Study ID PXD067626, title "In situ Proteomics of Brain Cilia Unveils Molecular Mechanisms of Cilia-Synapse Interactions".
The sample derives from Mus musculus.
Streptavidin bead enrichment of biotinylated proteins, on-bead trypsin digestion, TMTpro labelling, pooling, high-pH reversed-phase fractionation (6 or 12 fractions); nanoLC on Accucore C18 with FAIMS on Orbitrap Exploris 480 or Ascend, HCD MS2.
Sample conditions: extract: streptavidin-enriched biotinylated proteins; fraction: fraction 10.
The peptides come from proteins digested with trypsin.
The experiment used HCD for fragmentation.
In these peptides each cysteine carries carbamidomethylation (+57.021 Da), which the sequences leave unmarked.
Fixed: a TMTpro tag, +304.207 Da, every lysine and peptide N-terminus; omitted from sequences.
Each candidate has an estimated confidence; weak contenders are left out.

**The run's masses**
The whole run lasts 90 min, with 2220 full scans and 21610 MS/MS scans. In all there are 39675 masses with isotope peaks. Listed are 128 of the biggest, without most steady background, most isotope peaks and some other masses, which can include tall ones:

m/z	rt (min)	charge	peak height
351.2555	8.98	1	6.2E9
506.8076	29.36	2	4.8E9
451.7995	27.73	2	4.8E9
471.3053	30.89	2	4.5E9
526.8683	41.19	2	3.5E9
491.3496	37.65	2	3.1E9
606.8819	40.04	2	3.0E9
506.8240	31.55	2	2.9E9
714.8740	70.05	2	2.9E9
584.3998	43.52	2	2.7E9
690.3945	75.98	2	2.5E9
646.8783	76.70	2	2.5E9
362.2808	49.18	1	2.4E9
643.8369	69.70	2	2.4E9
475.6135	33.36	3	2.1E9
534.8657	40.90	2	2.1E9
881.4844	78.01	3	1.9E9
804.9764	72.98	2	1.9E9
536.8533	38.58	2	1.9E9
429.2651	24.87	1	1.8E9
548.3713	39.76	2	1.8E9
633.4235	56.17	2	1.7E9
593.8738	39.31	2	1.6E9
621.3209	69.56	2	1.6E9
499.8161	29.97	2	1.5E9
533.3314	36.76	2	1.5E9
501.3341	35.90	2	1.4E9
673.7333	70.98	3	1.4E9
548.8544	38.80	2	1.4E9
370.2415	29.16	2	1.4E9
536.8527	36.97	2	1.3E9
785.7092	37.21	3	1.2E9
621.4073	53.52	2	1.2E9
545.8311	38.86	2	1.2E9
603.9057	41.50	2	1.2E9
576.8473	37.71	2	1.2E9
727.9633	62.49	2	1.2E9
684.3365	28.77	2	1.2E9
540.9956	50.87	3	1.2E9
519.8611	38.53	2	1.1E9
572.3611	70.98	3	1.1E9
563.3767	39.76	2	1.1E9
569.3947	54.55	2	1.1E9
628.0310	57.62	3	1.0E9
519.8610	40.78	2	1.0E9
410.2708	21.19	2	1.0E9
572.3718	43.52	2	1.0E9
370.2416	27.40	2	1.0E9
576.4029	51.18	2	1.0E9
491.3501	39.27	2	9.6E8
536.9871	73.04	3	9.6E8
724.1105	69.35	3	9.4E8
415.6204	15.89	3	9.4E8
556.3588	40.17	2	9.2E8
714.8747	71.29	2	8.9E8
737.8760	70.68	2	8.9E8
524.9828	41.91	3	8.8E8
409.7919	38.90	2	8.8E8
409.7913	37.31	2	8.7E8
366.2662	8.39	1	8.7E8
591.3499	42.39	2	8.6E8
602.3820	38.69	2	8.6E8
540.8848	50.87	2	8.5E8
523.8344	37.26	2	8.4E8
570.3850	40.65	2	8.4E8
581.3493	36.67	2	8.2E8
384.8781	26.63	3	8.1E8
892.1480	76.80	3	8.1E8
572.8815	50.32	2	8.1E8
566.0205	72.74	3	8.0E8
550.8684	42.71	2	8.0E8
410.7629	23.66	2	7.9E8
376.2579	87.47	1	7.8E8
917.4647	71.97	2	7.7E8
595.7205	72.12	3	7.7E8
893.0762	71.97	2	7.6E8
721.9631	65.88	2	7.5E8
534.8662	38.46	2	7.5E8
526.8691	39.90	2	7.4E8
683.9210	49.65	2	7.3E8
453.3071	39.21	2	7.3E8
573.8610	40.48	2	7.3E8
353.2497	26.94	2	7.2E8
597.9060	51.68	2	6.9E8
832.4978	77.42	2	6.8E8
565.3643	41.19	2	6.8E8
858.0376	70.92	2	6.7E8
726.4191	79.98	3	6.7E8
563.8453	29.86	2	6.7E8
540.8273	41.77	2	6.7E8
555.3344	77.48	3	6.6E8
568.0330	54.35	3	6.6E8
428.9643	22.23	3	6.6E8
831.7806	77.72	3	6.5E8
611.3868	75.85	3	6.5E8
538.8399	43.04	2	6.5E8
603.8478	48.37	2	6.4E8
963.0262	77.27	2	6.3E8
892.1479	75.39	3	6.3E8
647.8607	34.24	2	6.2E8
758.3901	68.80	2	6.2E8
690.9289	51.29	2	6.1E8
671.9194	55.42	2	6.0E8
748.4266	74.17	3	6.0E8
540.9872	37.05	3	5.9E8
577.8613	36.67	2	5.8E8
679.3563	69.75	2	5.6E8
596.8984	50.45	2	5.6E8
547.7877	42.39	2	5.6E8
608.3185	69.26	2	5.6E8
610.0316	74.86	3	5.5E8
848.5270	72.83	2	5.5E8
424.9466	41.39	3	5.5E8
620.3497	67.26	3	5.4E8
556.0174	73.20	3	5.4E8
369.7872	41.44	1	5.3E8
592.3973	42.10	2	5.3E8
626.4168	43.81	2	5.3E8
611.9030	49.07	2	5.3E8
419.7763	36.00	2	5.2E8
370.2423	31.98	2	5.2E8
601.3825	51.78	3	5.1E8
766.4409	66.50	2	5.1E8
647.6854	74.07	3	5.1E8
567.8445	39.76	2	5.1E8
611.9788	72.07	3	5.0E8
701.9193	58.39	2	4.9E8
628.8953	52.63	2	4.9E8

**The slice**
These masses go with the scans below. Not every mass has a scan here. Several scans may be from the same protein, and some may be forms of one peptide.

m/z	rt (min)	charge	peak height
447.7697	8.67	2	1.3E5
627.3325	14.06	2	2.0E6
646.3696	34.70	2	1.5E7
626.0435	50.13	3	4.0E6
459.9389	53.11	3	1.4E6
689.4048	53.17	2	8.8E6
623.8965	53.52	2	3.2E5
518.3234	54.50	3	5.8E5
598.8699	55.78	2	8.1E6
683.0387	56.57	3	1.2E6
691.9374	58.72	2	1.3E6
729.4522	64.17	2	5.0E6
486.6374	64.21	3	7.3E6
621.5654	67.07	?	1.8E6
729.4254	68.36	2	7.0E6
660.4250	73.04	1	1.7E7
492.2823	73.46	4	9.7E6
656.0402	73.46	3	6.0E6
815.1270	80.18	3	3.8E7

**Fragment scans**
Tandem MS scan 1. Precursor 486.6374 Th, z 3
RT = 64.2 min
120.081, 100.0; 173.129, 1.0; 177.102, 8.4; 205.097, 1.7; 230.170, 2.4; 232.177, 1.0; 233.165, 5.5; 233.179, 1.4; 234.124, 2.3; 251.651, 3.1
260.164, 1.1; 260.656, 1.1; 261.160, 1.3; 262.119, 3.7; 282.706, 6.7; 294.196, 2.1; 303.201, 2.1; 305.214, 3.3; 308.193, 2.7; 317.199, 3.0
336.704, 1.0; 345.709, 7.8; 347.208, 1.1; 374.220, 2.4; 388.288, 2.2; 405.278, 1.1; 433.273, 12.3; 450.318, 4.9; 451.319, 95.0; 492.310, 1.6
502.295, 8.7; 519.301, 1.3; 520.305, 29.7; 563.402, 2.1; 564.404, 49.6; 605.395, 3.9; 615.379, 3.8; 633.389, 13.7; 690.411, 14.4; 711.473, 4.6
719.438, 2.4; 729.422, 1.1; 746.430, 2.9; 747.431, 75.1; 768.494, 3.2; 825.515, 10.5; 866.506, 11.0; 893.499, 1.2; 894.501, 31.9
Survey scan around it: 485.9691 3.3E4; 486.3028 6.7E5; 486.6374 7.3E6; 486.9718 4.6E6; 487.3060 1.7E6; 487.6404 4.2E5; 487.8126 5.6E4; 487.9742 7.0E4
Assignment: QSLGGFLK
P(correct): 99%
Protein: Breast carcinoma-amplified sequence 1 homolog (Bcas1, Q80YN3)
Labelled peaks: 120.08 is immonium F; 177.10 is int(GF-CO); 205.10 is int(GF); 233.17 is int(FL-CO); 261.16 is int(FL); 262.12 is int(GGF); 282.71 is y2^2+; 305.21 is intact tag; 405.28 is a1; 433.27 is b1; 451.32 is y1; 492.31 is a2; 502.30 is b2-H2O; 520.31 is b2; 564.40 is y2; 605.40 is a3; 615.38 is b3-H2O; 633.39 is b3; 690.41 is b4; 711.47 is y3; 719.44 is a5; 729.42 is b5-H2O; 747.43 is b5; 768.49 is y4; 825.52 is y5; 866.51 is a6; 894.50 is b6

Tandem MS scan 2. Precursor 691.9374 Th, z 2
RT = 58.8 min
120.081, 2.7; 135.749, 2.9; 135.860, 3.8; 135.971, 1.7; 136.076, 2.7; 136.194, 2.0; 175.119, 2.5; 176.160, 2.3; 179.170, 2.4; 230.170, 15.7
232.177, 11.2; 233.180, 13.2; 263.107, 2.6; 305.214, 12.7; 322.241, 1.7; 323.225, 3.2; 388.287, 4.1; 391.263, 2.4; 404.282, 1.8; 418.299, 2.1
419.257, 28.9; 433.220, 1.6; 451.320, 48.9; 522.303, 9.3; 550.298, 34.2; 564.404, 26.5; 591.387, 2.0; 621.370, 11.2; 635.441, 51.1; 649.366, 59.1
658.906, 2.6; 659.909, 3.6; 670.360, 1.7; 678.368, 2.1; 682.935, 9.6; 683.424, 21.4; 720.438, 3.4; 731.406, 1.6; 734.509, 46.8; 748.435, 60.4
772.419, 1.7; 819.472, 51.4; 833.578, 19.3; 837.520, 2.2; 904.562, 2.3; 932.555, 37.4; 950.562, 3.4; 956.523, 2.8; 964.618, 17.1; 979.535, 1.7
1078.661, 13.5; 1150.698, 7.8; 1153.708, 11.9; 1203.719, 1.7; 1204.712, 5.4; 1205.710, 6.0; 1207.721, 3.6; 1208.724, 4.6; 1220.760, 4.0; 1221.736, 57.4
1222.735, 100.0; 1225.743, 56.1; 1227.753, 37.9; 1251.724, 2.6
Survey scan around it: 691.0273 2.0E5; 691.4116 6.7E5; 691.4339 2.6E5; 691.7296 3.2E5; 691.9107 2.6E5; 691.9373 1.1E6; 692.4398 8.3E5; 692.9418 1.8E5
Assignment: NMVVALK
P(correct): 99%
Protein: Acetyl-CoA carboxylase 1 (Acaca, Q5SWU9) (or a close relative)
Labelled peaks: 305.21 is intact tag; 391.26 is a1; 419.26 is b1; 451.32 is y1; 522.30 is a2; 550.30 is b2; 564.40 is y2; 621.37 is a3; 635.44 is y3; 649.37 is b3; 682.94 is parent-H2O^2+; 683.42 is parent-NH3^2+; 720.44 is a4; 731.41 is b4-NH3; 734.51 is y4; 748.44 is b4; 819.47 is b5; 833.58 is y5; 904.56 is a6; 932.56 is b6; 964.62 is y6

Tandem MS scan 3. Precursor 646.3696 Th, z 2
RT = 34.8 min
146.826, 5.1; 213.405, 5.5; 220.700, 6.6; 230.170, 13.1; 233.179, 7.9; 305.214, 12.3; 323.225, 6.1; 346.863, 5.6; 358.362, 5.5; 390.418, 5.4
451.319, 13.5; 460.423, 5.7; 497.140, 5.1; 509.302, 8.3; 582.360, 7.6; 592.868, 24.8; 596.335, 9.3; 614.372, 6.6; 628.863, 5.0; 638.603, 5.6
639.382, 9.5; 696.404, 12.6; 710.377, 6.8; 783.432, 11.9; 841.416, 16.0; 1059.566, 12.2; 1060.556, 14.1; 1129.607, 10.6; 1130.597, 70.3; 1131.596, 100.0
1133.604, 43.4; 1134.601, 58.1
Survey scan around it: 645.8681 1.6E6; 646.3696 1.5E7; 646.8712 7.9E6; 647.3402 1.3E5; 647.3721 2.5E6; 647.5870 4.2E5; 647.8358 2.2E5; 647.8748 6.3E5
Assignment: GFSGGMK
P(correct): 99%
Protein: Acetyl-CoA carboxylase 1 (Acaca, Q5SWU9) (or a close relative)
Labelled peaks: 305.21 is intact tag; 451.32 is y1; 509.30 is b2; 582.36 is y2; 596.34 is b3; 639.38 is y3; 696.40 is y4; 710.38 is b5; 783.43 is y5; 841.42 is b6

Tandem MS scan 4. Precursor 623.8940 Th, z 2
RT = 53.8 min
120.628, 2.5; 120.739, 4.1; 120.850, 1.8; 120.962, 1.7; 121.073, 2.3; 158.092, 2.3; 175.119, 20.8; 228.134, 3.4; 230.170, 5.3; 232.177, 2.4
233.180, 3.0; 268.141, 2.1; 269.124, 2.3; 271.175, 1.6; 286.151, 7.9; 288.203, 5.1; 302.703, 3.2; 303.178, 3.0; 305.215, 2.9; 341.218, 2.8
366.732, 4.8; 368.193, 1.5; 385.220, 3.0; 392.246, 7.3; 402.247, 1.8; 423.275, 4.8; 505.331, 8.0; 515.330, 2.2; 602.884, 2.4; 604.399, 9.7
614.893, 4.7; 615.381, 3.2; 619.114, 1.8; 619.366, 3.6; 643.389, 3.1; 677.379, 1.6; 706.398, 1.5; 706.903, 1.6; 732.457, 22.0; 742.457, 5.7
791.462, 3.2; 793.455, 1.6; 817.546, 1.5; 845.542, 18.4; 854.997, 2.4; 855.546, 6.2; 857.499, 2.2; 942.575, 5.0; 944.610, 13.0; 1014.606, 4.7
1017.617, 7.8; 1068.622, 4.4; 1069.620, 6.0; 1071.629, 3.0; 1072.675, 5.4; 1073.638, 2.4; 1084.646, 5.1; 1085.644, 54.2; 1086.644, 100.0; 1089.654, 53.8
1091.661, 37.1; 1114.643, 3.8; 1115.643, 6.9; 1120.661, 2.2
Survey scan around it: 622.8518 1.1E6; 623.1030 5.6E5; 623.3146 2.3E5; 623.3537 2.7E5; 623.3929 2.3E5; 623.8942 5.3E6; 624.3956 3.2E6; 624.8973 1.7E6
Assignment: SIVQLVQR
P(correct): 99%
Protein: Acetyl-CoA carboxylase 1 (Acaca, Q5SWU9) (or a close relative)
Labelled peaks: 158.09 is y1-NH3; 175.12 is y1; 286.15 is y2-NH3; 303.18 is y2; 305.22 is intact tag; 341.22 is int(IVQ); 385.22 is y3-NH3; 392.25 is b1; 402.25 is y3; 505.33 is b2; 515.33 is y4; 604.40 is b3; 614.89 is parent-H2O^2+; 615.38 is parent-NH3^2+; 643.39 is y5; 732.46 is b4; 742.46 is y6; 817.55 is a5; 845.54 is b5; 855.55 is y7; 944.61 is b6; 1072.68 is b7

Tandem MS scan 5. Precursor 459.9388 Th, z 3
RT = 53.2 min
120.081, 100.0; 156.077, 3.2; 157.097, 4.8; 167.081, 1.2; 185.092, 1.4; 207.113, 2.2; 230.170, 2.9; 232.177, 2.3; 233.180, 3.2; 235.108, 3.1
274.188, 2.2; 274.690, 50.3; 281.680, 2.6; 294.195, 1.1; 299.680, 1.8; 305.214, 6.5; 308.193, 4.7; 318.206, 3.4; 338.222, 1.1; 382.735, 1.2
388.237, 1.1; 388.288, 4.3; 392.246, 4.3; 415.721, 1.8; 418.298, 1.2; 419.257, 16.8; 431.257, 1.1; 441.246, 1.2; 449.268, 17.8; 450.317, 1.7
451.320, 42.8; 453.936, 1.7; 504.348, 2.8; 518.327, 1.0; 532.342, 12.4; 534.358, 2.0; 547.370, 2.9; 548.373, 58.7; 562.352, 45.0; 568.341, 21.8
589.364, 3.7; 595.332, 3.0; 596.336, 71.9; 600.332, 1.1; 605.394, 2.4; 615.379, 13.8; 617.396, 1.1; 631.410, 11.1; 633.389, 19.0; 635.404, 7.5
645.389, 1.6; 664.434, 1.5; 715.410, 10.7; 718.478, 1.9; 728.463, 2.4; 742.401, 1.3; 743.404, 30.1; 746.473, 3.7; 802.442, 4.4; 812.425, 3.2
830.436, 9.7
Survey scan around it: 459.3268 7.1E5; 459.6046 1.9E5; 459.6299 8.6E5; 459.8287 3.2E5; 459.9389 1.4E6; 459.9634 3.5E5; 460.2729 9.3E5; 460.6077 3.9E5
Assignment: SGFFSPK
P(correct): 99%
Protein: Glycogen phosphorylase, brain form (Pygb, Q8CI94) (or a close relative)
Labelled peaks: 120.08 is immonium F; 157.10 is int(SP-CO); 167.08 is int(SP-H2O); 185.09 is int(SP); 207.11 is int(FS-CO); 235.11 is int(FS); 274.69 is y2^2+; 305.21 is intact tag; 318.21 is y3^2+; 382.74 is y4-H2O^2+; 392.25 is b1; 431.26 is b2-H2O; 449.27 is b2; 451.32 is y1; 453.94 is parent-H2O^3+; 548.37 is y2; 568.34 is a3; 596.34 is b3; 617.40 is y3-H2O; 635.40 is y3; 715.41 is a4; 743.40 is b4; 802.44 is a5; 812.43 is b5-H2O; 830.44 is b5

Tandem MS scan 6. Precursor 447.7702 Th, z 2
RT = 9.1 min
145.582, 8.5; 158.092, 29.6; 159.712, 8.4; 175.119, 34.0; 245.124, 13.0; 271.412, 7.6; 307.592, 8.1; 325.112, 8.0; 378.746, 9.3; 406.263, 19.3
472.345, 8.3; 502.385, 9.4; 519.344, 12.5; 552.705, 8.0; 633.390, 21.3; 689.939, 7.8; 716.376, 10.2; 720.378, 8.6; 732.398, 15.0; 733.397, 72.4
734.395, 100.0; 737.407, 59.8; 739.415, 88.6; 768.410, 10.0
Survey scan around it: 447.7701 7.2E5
Assignment: no reliable match

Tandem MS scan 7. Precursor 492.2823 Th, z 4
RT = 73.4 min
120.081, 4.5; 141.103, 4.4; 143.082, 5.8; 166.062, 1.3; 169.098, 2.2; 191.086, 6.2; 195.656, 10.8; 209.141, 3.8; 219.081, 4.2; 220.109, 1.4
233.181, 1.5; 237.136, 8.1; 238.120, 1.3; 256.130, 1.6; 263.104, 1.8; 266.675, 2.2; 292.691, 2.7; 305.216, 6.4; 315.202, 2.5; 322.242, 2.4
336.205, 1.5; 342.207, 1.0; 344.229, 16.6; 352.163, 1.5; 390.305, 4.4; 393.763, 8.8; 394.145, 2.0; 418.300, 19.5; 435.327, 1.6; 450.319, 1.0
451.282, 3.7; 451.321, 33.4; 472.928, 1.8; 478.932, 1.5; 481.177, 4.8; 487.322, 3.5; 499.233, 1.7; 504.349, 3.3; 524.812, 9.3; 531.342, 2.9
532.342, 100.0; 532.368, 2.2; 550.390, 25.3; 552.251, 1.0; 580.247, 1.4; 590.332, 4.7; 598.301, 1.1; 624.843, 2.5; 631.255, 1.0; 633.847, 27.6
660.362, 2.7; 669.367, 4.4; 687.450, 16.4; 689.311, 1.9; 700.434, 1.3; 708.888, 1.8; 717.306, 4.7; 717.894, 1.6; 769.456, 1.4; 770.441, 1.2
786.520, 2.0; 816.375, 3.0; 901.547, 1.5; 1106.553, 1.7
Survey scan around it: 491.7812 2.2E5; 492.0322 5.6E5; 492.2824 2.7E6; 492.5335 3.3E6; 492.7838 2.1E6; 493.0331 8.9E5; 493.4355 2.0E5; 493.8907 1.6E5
Assignment: INPASMFDVHVK
P(correct): 99%
Protein: Glycogen phosphorylase, brain form (Pygb, Q8CI94)
Labelled peaks: 120.08 is immonium F; 141.10 is int(PA-CO); 169.10 is int(PA); 191.09 is int(SM-CO); 209.14 is int(VH-CO); 219.08 is int(SM); 237.14 is int(VH); 238.12 is int(PAS-H2O); 256.13 is int(PAS); 263.10 is int(FD); 305.22 is intact tag; 336.21 is int(VHV); 344.23 is y3^2+; 352.16 is int(DVH); 390.31 is a1; 393.76 is y4^2+; 394.15 is int(MFD); 418.30 is b1; 451.28 is y5^2+; 451.32 is y1; 478.93 is y10^3+; 481.18 is int(SMFD); 499.23 is int(FDVH); 504.35 is a2; 524.81 is y6^2+; 532.34 is b2; 550.39 is y2; 590.33 is y7^2+; 624.84 is y8-H2O^2+; 633.85 is y8^2+; 660.36 is y9-H2O^2+; 669.37 is y9^2+; 687.45 is y3; 700.43 is b4; 708.89 is y10-H2O^2+; 717.89 is y10^2+; 769.46 is b5-H2O; 770.44 is b5-NH3; 786.52 is y4; 901.55 is y5

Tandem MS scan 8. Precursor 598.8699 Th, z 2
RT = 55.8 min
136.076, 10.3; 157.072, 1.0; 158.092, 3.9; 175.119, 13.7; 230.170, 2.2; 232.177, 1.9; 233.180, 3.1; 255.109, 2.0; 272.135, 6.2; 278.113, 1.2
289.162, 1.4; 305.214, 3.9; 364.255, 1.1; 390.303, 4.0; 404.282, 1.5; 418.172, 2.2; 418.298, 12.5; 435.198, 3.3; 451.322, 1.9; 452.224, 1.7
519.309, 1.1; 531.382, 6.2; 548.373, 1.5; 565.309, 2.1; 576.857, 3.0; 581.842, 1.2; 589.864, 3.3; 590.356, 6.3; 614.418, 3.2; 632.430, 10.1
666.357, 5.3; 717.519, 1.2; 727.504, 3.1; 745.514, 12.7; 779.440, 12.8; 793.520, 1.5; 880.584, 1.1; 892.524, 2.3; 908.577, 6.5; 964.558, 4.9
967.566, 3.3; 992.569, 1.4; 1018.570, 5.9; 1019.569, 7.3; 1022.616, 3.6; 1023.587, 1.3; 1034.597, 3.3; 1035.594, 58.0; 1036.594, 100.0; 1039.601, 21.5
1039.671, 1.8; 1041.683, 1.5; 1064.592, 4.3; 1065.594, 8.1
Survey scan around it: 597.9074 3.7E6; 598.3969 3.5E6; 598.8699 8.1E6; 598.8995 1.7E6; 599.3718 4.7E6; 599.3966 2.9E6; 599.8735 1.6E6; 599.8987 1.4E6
Assignment: IITLYNR
P(correct): 99%
Protein: Glycogen phosphorylase, brain form (Pygb, Q8CI94) (or a close relative)
Labelled peaks: 136.08 is immonium Y; 158.09 is y1-NH3; 175.12 is y1; 272.14 is y2-NH3; 289.16 is y2; 305.21 is intact tag; 390.30 is a1; 418.30 is b1; 435.20 is y3-NH3; 452.22 is y3; 531.38 is b2; 565.31 is y4; 589.86 is parent-H2O^2+; 590.36 is parent-NH3^2+; 614.42 is b3-H2O; 632.43 is b3; 666.36 is y5; 717.52 is a4; 727.50 is b4-H2O; 745.51 is b4; 779.44 is y6; 880.58 is a5; 908.58 is b5; 1022.62 is b6

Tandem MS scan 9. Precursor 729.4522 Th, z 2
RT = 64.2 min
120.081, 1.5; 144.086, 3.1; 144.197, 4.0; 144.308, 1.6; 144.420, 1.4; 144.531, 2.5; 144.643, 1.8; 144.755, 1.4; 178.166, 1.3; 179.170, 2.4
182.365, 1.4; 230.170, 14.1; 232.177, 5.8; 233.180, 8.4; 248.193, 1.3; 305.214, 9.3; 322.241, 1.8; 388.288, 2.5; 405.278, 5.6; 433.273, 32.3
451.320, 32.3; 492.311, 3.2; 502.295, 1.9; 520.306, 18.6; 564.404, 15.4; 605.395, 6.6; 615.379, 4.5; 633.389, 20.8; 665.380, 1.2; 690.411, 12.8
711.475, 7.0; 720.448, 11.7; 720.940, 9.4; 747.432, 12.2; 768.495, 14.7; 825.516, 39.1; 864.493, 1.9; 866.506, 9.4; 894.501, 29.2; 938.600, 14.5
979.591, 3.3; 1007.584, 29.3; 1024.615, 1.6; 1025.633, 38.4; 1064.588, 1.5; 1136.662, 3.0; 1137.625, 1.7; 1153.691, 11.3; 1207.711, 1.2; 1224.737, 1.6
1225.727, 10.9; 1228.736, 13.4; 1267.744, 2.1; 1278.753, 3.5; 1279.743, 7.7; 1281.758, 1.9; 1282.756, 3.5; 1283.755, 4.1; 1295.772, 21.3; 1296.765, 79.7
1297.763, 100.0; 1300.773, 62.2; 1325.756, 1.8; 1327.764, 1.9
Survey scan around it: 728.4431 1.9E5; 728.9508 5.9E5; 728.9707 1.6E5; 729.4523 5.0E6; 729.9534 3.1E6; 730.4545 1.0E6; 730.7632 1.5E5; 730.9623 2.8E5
The same neutral mass as scan 1, at another charge and at about the same time. The peaks in common include that scan's b4, b5, b6, y1, y2, y3, y4 and y5.
Assignment: QSLGGFLK
P(correct): 99%
Protein: Breast carcinoma-amplified sequence 1 homolog (Bcas1, Q80YN3)
Labelled peaks: 120.08 is immonium F; 305.21 is intact tag; 405.28 is a1; 433.27 is b1; 451.32 is y1; 492.31 is a2; 502.30 is b2-H2O; 520.31 is b2; 564.40 is y2; 605.40 is a3; 615.38 is b3-H2O; 633.39 is b3; 690.41 is b4; 711.48 is y3; 720.45 is parent-H2O^2+; 720.94 is parent-NH3^2+; 747.43 is b5; 768.50 is y4; 825.52 is y5; 866.51 is a6; 894.50 is b6; 938.60 is y6; 979.59 is a7; 1007.58 is b7; 1025.63 is y7

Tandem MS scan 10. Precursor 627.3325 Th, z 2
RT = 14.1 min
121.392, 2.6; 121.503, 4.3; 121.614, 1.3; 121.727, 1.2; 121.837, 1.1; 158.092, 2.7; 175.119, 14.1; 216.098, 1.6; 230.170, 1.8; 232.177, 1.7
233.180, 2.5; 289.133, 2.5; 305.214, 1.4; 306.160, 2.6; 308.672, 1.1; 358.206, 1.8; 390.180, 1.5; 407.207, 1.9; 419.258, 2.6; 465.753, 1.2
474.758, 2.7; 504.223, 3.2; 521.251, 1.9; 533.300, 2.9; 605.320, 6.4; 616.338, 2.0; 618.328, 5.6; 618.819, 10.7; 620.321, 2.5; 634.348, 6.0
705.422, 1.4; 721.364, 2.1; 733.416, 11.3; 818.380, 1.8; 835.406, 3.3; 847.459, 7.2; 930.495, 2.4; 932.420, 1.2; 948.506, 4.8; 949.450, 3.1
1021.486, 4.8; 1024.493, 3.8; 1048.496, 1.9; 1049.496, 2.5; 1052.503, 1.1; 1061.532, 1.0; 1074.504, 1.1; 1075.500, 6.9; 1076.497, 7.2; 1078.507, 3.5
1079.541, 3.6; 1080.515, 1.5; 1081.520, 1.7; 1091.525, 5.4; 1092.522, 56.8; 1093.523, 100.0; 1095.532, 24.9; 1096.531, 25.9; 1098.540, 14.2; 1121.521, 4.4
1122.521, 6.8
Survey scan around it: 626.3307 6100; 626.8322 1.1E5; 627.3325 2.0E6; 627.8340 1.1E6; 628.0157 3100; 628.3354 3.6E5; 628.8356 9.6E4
Assignment: NNTVNTMR
P(correct): 99%
Protein: Glycogen phosphorylase, brain form (Pygb, Q8CI94) (or a close relative)
Labelled peaks: 158.09 is y1-NH3; 175.12 is y1; 289.13 is y2-NH3; 305.21 is intact tag; 306.16 is y2; 390.18 is y3-NH3; 407.21 is y3; 419.26 is b1; 504.22 is y4-NH3; 521.25 is y4; 533.30 is b2; 616.34 is b3-H2O; 618.33 is parent-H2O^2+; 618.82 is parent-NH3^2+; 620.32 is y5; 634.35 is b3; 705.42 is a4; 721.36 is y6; 733.42 is b4; 818.38 is y7-NH3; 835.41 is y7; 847.46 is b5; 930.50 is b6-H2O; 948.51 is b6; 1061.53 is b7-H2O; 1079.54 is b7

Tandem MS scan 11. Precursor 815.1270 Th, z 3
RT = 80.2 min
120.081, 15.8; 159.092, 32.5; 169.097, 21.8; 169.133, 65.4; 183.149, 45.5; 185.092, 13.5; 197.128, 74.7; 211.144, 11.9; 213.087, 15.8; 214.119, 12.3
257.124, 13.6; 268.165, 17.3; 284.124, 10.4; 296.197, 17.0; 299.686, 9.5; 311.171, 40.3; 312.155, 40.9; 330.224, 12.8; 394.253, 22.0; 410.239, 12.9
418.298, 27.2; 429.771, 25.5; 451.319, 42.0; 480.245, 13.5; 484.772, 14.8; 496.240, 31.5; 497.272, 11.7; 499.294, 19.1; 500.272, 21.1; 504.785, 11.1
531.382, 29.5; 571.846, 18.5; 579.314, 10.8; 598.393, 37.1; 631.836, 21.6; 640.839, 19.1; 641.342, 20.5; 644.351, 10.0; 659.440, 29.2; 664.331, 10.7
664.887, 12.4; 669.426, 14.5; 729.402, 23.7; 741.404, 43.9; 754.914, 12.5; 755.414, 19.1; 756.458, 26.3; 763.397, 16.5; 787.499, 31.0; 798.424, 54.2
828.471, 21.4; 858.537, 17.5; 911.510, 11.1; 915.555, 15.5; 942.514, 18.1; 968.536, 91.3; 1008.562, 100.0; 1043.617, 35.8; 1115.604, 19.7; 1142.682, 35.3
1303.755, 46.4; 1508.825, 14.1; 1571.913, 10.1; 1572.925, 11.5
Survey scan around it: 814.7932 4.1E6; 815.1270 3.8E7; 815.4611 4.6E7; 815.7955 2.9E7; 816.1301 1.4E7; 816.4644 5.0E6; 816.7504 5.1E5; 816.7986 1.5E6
Assignment: IIQQAGQVWFPDSAFK
P(correct): 99%
Protein: Acetyl-CoA carboxylase 1 (Acaca, Q5SWU9)
Labelled peaks: 120.08 is immonium F; 159.09 is immonium W; 257.12 is int(QAG); 418.30 is b1; 451.32 is y1; 484.77 is y6^2+; 531.38 is b2; 598.39 is y2; 659.44 is b3; 669.43 is y3; 756.46 is y4; 787.50 is b4; 858.54 is b5; 915.56 is b6; 968.54 is y6; 1043.62 is b7; 1115.60 is y7; 1142.68 is b8

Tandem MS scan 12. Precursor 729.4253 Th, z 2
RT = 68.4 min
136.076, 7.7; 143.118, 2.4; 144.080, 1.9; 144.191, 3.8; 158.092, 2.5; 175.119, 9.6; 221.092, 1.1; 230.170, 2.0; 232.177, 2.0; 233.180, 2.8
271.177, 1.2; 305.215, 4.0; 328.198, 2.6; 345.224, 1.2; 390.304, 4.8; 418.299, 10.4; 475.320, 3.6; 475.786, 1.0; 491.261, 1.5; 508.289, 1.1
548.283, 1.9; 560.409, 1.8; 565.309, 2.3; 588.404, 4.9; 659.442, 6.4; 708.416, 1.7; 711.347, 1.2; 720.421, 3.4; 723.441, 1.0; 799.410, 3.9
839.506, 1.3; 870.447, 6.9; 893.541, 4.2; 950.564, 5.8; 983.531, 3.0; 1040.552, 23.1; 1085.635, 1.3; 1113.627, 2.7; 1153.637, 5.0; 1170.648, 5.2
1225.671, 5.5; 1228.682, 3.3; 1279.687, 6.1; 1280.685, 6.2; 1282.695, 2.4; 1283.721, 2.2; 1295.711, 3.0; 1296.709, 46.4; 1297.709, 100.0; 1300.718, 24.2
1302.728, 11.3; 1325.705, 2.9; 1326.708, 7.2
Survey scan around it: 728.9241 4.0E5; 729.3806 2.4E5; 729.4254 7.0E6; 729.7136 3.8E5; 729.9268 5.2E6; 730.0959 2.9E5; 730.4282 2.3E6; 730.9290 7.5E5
Assignment: LGLAAYGYGIR
P(correct): 99%
Protein: Glycogen phosphorylase, brain form (Pygb, Q8CI94) (or a close relative)
Labelled peaks: 136.08 is immonium Y; 158.09 is y1-NH3; 175.12 is y1; 271.18 is y2-NH3; 305.22 is intact tag; 328.20 is y3-NH3; 345.22 is y3; 390.30 is a1; 418.30 is b1; 475.32 is b2; 491.26 is y4-NH3; 508.29 is y4; 548.28 is y5-NH3; 560.41 is a3; 565.31 is y5; 588.40 is b3; 659.44 is b4; 711.35 is y6-NH3; 720.42 is parent-H2O^2+; 799.41 is y7; 870.45 is y8; 893.54 is b6; 950.56 is b7; 983.53 is y9; 1040.55 is y10; 1085.64 is a8; 1113.63 is b8; 1170.65 is b9; 1283.72 is b10

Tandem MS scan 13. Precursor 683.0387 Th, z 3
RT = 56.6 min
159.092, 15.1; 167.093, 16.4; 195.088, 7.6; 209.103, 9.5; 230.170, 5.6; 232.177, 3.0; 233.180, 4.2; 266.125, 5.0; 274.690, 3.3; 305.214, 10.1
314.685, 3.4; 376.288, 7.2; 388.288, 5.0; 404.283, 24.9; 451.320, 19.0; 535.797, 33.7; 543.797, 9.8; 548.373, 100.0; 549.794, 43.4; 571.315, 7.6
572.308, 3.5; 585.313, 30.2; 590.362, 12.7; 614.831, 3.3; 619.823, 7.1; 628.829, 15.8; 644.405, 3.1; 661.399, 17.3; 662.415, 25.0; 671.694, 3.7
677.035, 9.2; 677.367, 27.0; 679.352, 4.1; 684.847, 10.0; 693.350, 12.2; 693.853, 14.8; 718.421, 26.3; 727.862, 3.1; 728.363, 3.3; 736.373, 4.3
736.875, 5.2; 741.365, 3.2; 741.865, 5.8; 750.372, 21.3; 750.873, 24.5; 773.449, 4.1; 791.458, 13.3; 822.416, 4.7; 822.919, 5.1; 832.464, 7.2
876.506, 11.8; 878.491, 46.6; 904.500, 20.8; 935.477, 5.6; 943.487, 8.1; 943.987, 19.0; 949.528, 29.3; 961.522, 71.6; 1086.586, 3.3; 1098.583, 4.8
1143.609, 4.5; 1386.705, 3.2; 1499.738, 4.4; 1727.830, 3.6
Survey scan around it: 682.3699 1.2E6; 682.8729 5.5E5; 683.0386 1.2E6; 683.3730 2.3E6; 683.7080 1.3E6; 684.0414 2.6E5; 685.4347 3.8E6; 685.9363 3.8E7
Assignment: VWAGWGHASENPK
P(correct): 99%
Protein: Acetyl-CoA carboxylase 1 (Acaca, Q5SWU9) (or a close relative)
Labelled peaks: 159.09 is immonium W; 167.09 is int(GH-CO); 195.09 is int(GH); 209.10 is int(HA); 266.13 is int(GHA); 274.69 is y2^2+; 305.21 is intact tag; 376.29 is a1; 404.28 is b1; 451.32 is y1; 543.80 is y7^2+; 548.37 is y2; 549.79 is b7^2+; 572.31 is y8^2+; 585.31 is b8^2+; 590.36 is b2; 619.82 is b9-H2O^2+; 628.83 is b9^2+; 644.41 is y3-H2O; 661.40 is b3; 662.42 is y3; 677.04 is parent-H2O^3+; 677.37 is parent-NH3^3+; 684.85 is y10-H2O^2+; 693.35 is b10^2+; 693.85 is y10^2+; 718.42 is b4; 741.37 is b11-H2O^2+; 741.87 is b11-NH3^2+; 750.37 is b11^2+; 750.87 is b11^2+ isotope; 773.45 is y4-H2O; 791.46 is y4; 822.42 is y12^2+; 822.92 is y12^2+ isotope; 876.51 is a5; 878.49 is y5; 904.50 is b5; 949.53 is y6; 961.52 is b6; 1086.59 is y7; 1098.58 is b7; 1143.61 is y8; 1386.71 is y10; 1499.74 is b11

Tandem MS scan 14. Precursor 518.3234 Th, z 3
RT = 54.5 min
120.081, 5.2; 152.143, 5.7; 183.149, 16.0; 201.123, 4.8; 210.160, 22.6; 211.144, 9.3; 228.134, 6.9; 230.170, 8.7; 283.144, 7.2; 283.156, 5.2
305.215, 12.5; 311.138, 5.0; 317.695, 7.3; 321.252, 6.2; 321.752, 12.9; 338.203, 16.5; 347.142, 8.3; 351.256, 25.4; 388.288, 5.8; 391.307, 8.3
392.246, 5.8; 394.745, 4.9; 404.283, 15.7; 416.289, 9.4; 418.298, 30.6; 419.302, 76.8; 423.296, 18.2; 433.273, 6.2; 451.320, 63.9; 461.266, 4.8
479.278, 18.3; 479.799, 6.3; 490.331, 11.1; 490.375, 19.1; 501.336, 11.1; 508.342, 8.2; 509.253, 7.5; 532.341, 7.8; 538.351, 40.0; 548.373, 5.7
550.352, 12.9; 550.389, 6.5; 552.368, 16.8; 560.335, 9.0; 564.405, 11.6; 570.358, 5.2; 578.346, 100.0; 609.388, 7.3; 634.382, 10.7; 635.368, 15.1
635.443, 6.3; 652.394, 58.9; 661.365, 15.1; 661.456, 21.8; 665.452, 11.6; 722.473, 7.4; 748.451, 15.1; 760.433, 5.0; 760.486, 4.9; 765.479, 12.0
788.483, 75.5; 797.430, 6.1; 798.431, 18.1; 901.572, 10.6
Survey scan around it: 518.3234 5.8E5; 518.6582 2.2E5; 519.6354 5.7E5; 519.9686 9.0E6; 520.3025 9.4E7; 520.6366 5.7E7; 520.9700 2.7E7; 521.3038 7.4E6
Assignment: SSVPLLNSK
P(correct): 99%
Protein: Acetyl-CoA carboxylase 1 (Acaca, Q5SWU9)
Labelled peaks: 183.15 is int(PL-CO); 211.14 is int(PL); 228.13 is int(LN); 305.22 is intact tag; 317.70 is y3-H2O^2+; 392.25 is b1; 423.30 is int(VPLL); 451.32 is y1; 461.27 is b2-H2O; 479.28 is b2; 479.80 is y6-NH3^2+; 538.35 is y2; 550.35 is a3; 560.34 is b3-H2O; 578.35 is b3; 634.38 is y3-H2O; 635.37 is y3-NH3; 652.39 is y3; 748.45 is y4-NH3; 760.49 is a5; 765.48 is y4; 788.48 is b5; 901.57 is b6

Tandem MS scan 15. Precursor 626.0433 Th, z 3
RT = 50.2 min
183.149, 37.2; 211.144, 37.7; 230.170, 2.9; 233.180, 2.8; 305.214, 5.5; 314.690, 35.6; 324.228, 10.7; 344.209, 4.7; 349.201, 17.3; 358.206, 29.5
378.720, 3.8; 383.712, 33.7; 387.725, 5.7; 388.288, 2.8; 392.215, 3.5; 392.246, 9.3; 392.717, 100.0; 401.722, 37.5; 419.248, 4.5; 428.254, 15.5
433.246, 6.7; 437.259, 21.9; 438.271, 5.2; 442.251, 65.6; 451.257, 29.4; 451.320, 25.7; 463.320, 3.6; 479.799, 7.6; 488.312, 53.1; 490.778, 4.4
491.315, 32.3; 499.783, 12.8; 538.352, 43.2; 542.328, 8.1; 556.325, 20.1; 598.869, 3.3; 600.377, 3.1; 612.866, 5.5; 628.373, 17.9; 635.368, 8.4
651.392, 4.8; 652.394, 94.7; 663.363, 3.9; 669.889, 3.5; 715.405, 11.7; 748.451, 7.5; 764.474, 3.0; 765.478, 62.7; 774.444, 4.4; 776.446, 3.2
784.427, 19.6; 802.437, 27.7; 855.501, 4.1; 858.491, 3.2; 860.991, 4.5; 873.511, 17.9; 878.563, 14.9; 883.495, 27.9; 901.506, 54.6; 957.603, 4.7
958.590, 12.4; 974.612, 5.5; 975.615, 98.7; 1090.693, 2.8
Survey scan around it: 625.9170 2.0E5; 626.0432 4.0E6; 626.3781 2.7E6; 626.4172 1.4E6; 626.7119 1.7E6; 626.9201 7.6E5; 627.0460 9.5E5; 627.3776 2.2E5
Compared with scan 14, this peptide measures about 323.16 Da heavier. Recurring here: scan 14's b1, y1, y2, y3 and y4. Moved by the same mass: scan 14's b2 to 802.44 (b5 here), b3 to 901.51 (b6 here).
Assignment: SVHSSVPLLNSK
P(correct): 99%
Protein: Acetyl-CoA carboxylase 1 (Acaca, Q5SWU9)
Labelled peaks: 183.15 is int(PL-CO); 211.14 is int(PL); 305.21 is intact tag; 314.69 is b3^2+; 324.23 is int(PLL); 349.20 is b4-H2O^2+; 358.21 is b4^2+; 392.25 is b1; 392.72 is b5-H2O^2+; 401.72 is b5^2+; 438.27 is int(PLLN); 442.25 is b6-H2O^2+; 451.26 is b6^2+; 451.32 is y1; 463.32 is a2; 479.80 is y6-NH3^2+; 488.31 is y6^2+; 490.78 is b7-H2O^2+; 491.32 is b2; 499.78 is b7^2+; 538.35 is y2; 556.33 is b8^2+; 600.38 is a3; 612.87 is b9^2+; 628.37 is b3; 635.37 is y3-NH3; 652.39 is y3; 669.89 is b10^2+; 715.41 is b4; 748.45 is y4-NH3; 765.48 is y4; 774.44 is a5; 784.43 is b5-H2O; 802.44 is b5; 873.51 is a6; 878.56 is y5; 883.50 is b6-H2O; 901.51 is b6; 957.60 is y6-H2O; 958.59 is y6-NH3; 975.62 is y6

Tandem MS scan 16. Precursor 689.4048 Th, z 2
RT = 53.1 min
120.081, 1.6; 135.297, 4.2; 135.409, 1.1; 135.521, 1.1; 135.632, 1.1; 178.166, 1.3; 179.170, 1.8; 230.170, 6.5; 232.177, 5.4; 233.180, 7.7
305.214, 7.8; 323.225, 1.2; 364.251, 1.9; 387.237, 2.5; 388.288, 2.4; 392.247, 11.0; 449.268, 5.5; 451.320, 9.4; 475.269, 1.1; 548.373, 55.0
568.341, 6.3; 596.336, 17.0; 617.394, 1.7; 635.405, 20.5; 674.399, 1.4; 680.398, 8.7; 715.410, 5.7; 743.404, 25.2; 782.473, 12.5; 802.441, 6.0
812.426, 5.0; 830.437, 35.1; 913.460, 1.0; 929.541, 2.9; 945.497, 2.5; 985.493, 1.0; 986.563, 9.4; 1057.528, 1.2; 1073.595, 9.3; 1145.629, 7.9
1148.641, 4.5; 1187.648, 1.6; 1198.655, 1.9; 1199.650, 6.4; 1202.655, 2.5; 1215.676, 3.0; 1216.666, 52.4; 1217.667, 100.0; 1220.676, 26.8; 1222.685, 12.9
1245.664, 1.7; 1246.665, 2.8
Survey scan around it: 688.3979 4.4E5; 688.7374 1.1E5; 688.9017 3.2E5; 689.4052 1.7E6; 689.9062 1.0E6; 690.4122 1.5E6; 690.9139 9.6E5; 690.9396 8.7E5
Same neutral mass as scan 5, at another charge and at about the same time. The peaks in common include that scan's b1, b2, b3, b4, b5, y1, y2 and y3.
Assignment: SGFFSPK
P(correct): 99%
Protein: Glycogen phosphorylase, brain form (Pygb, Q8CI94) (or a close relative)
Labelled peaks: 120.08 is immonium F; 305.21 is intact tag; 364.25 is a1; 392.25 is b1; 449.27 is b2; 451.32 is y1; 548.37 is y2; 568.34 is a3; 596.34 is b3; 617.39 is y3-H2O; 635.41 is y3; 680.40 is parent-H2O^2+; 715.41 is a4; 743.40 is b4; 782.47 is y4; 802.44 is a5; 812.43 is b5-H2O; 830.44 is b5; 929.54 is y5; 986.56 is y6

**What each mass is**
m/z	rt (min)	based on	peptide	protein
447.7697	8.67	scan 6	unknown	-
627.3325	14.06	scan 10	NNTVNTMR	Pygb (or a close relative)
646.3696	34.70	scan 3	GFSGGMK	Acaca (or a close relative)
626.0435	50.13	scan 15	SVHSSVPLLNSK	Acaca
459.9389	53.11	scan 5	SGFFSPK	Pygb (or a close relative)
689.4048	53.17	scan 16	SGFFSPK	Pygb (or a close relative)
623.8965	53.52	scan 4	SIVQLVQR	Acaca (or a close relative)
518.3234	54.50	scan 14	SSVPLLNSK	Acaca
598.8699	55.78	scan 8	IITLYNR	Pygb (or a close relative)
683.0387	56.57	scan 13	VWAGWGHASENPK	Acaca (or a close relative)
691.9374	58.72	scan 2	NMVVALK	Acaca (or a close relative)
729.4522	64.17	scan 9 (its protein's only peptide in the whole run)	QSLGGFLK	Bcas1 (rests on one peptide)
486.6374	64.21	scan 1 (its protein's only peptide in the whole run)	QSLGGFLK	Bcas1 (rests on one peptide)
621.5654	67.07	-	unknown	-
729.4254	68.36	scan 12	LGLAAYGYGIR	Pygb (or a close relative)
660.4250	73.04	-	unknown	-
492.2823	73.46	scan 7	INPASMFDVHVK	Pygb
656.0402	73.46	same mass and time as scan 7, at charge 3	INPASMFDVHVK	Pygb
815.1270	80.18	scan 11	IIQQAGQVWFPDSAFK	Acaca

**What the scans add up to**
- Scans 2, 3, 4, 11, 13, 14 and 15: 7 peptides of Acetyl-CoA carboxylase 1 (Acaca, Q5SWU9). These scans cover residues 204-216, 572-578, 966-973, 1904-1915, 2009-2024 and 2047-2053 of its 2345 residues. 4 of the peptides could also come from a close relative.
- Scans 5, 7, 8, 10, 12 and 16: 5 peptides of Glycogen phosphorylase, brain form (Pygb, Q8CI94). These scans cover residues 151-161, 236-243, 558-569, 584-590 and 748-754 of its 843 residues. 4 of the peptides could also come from a close relative.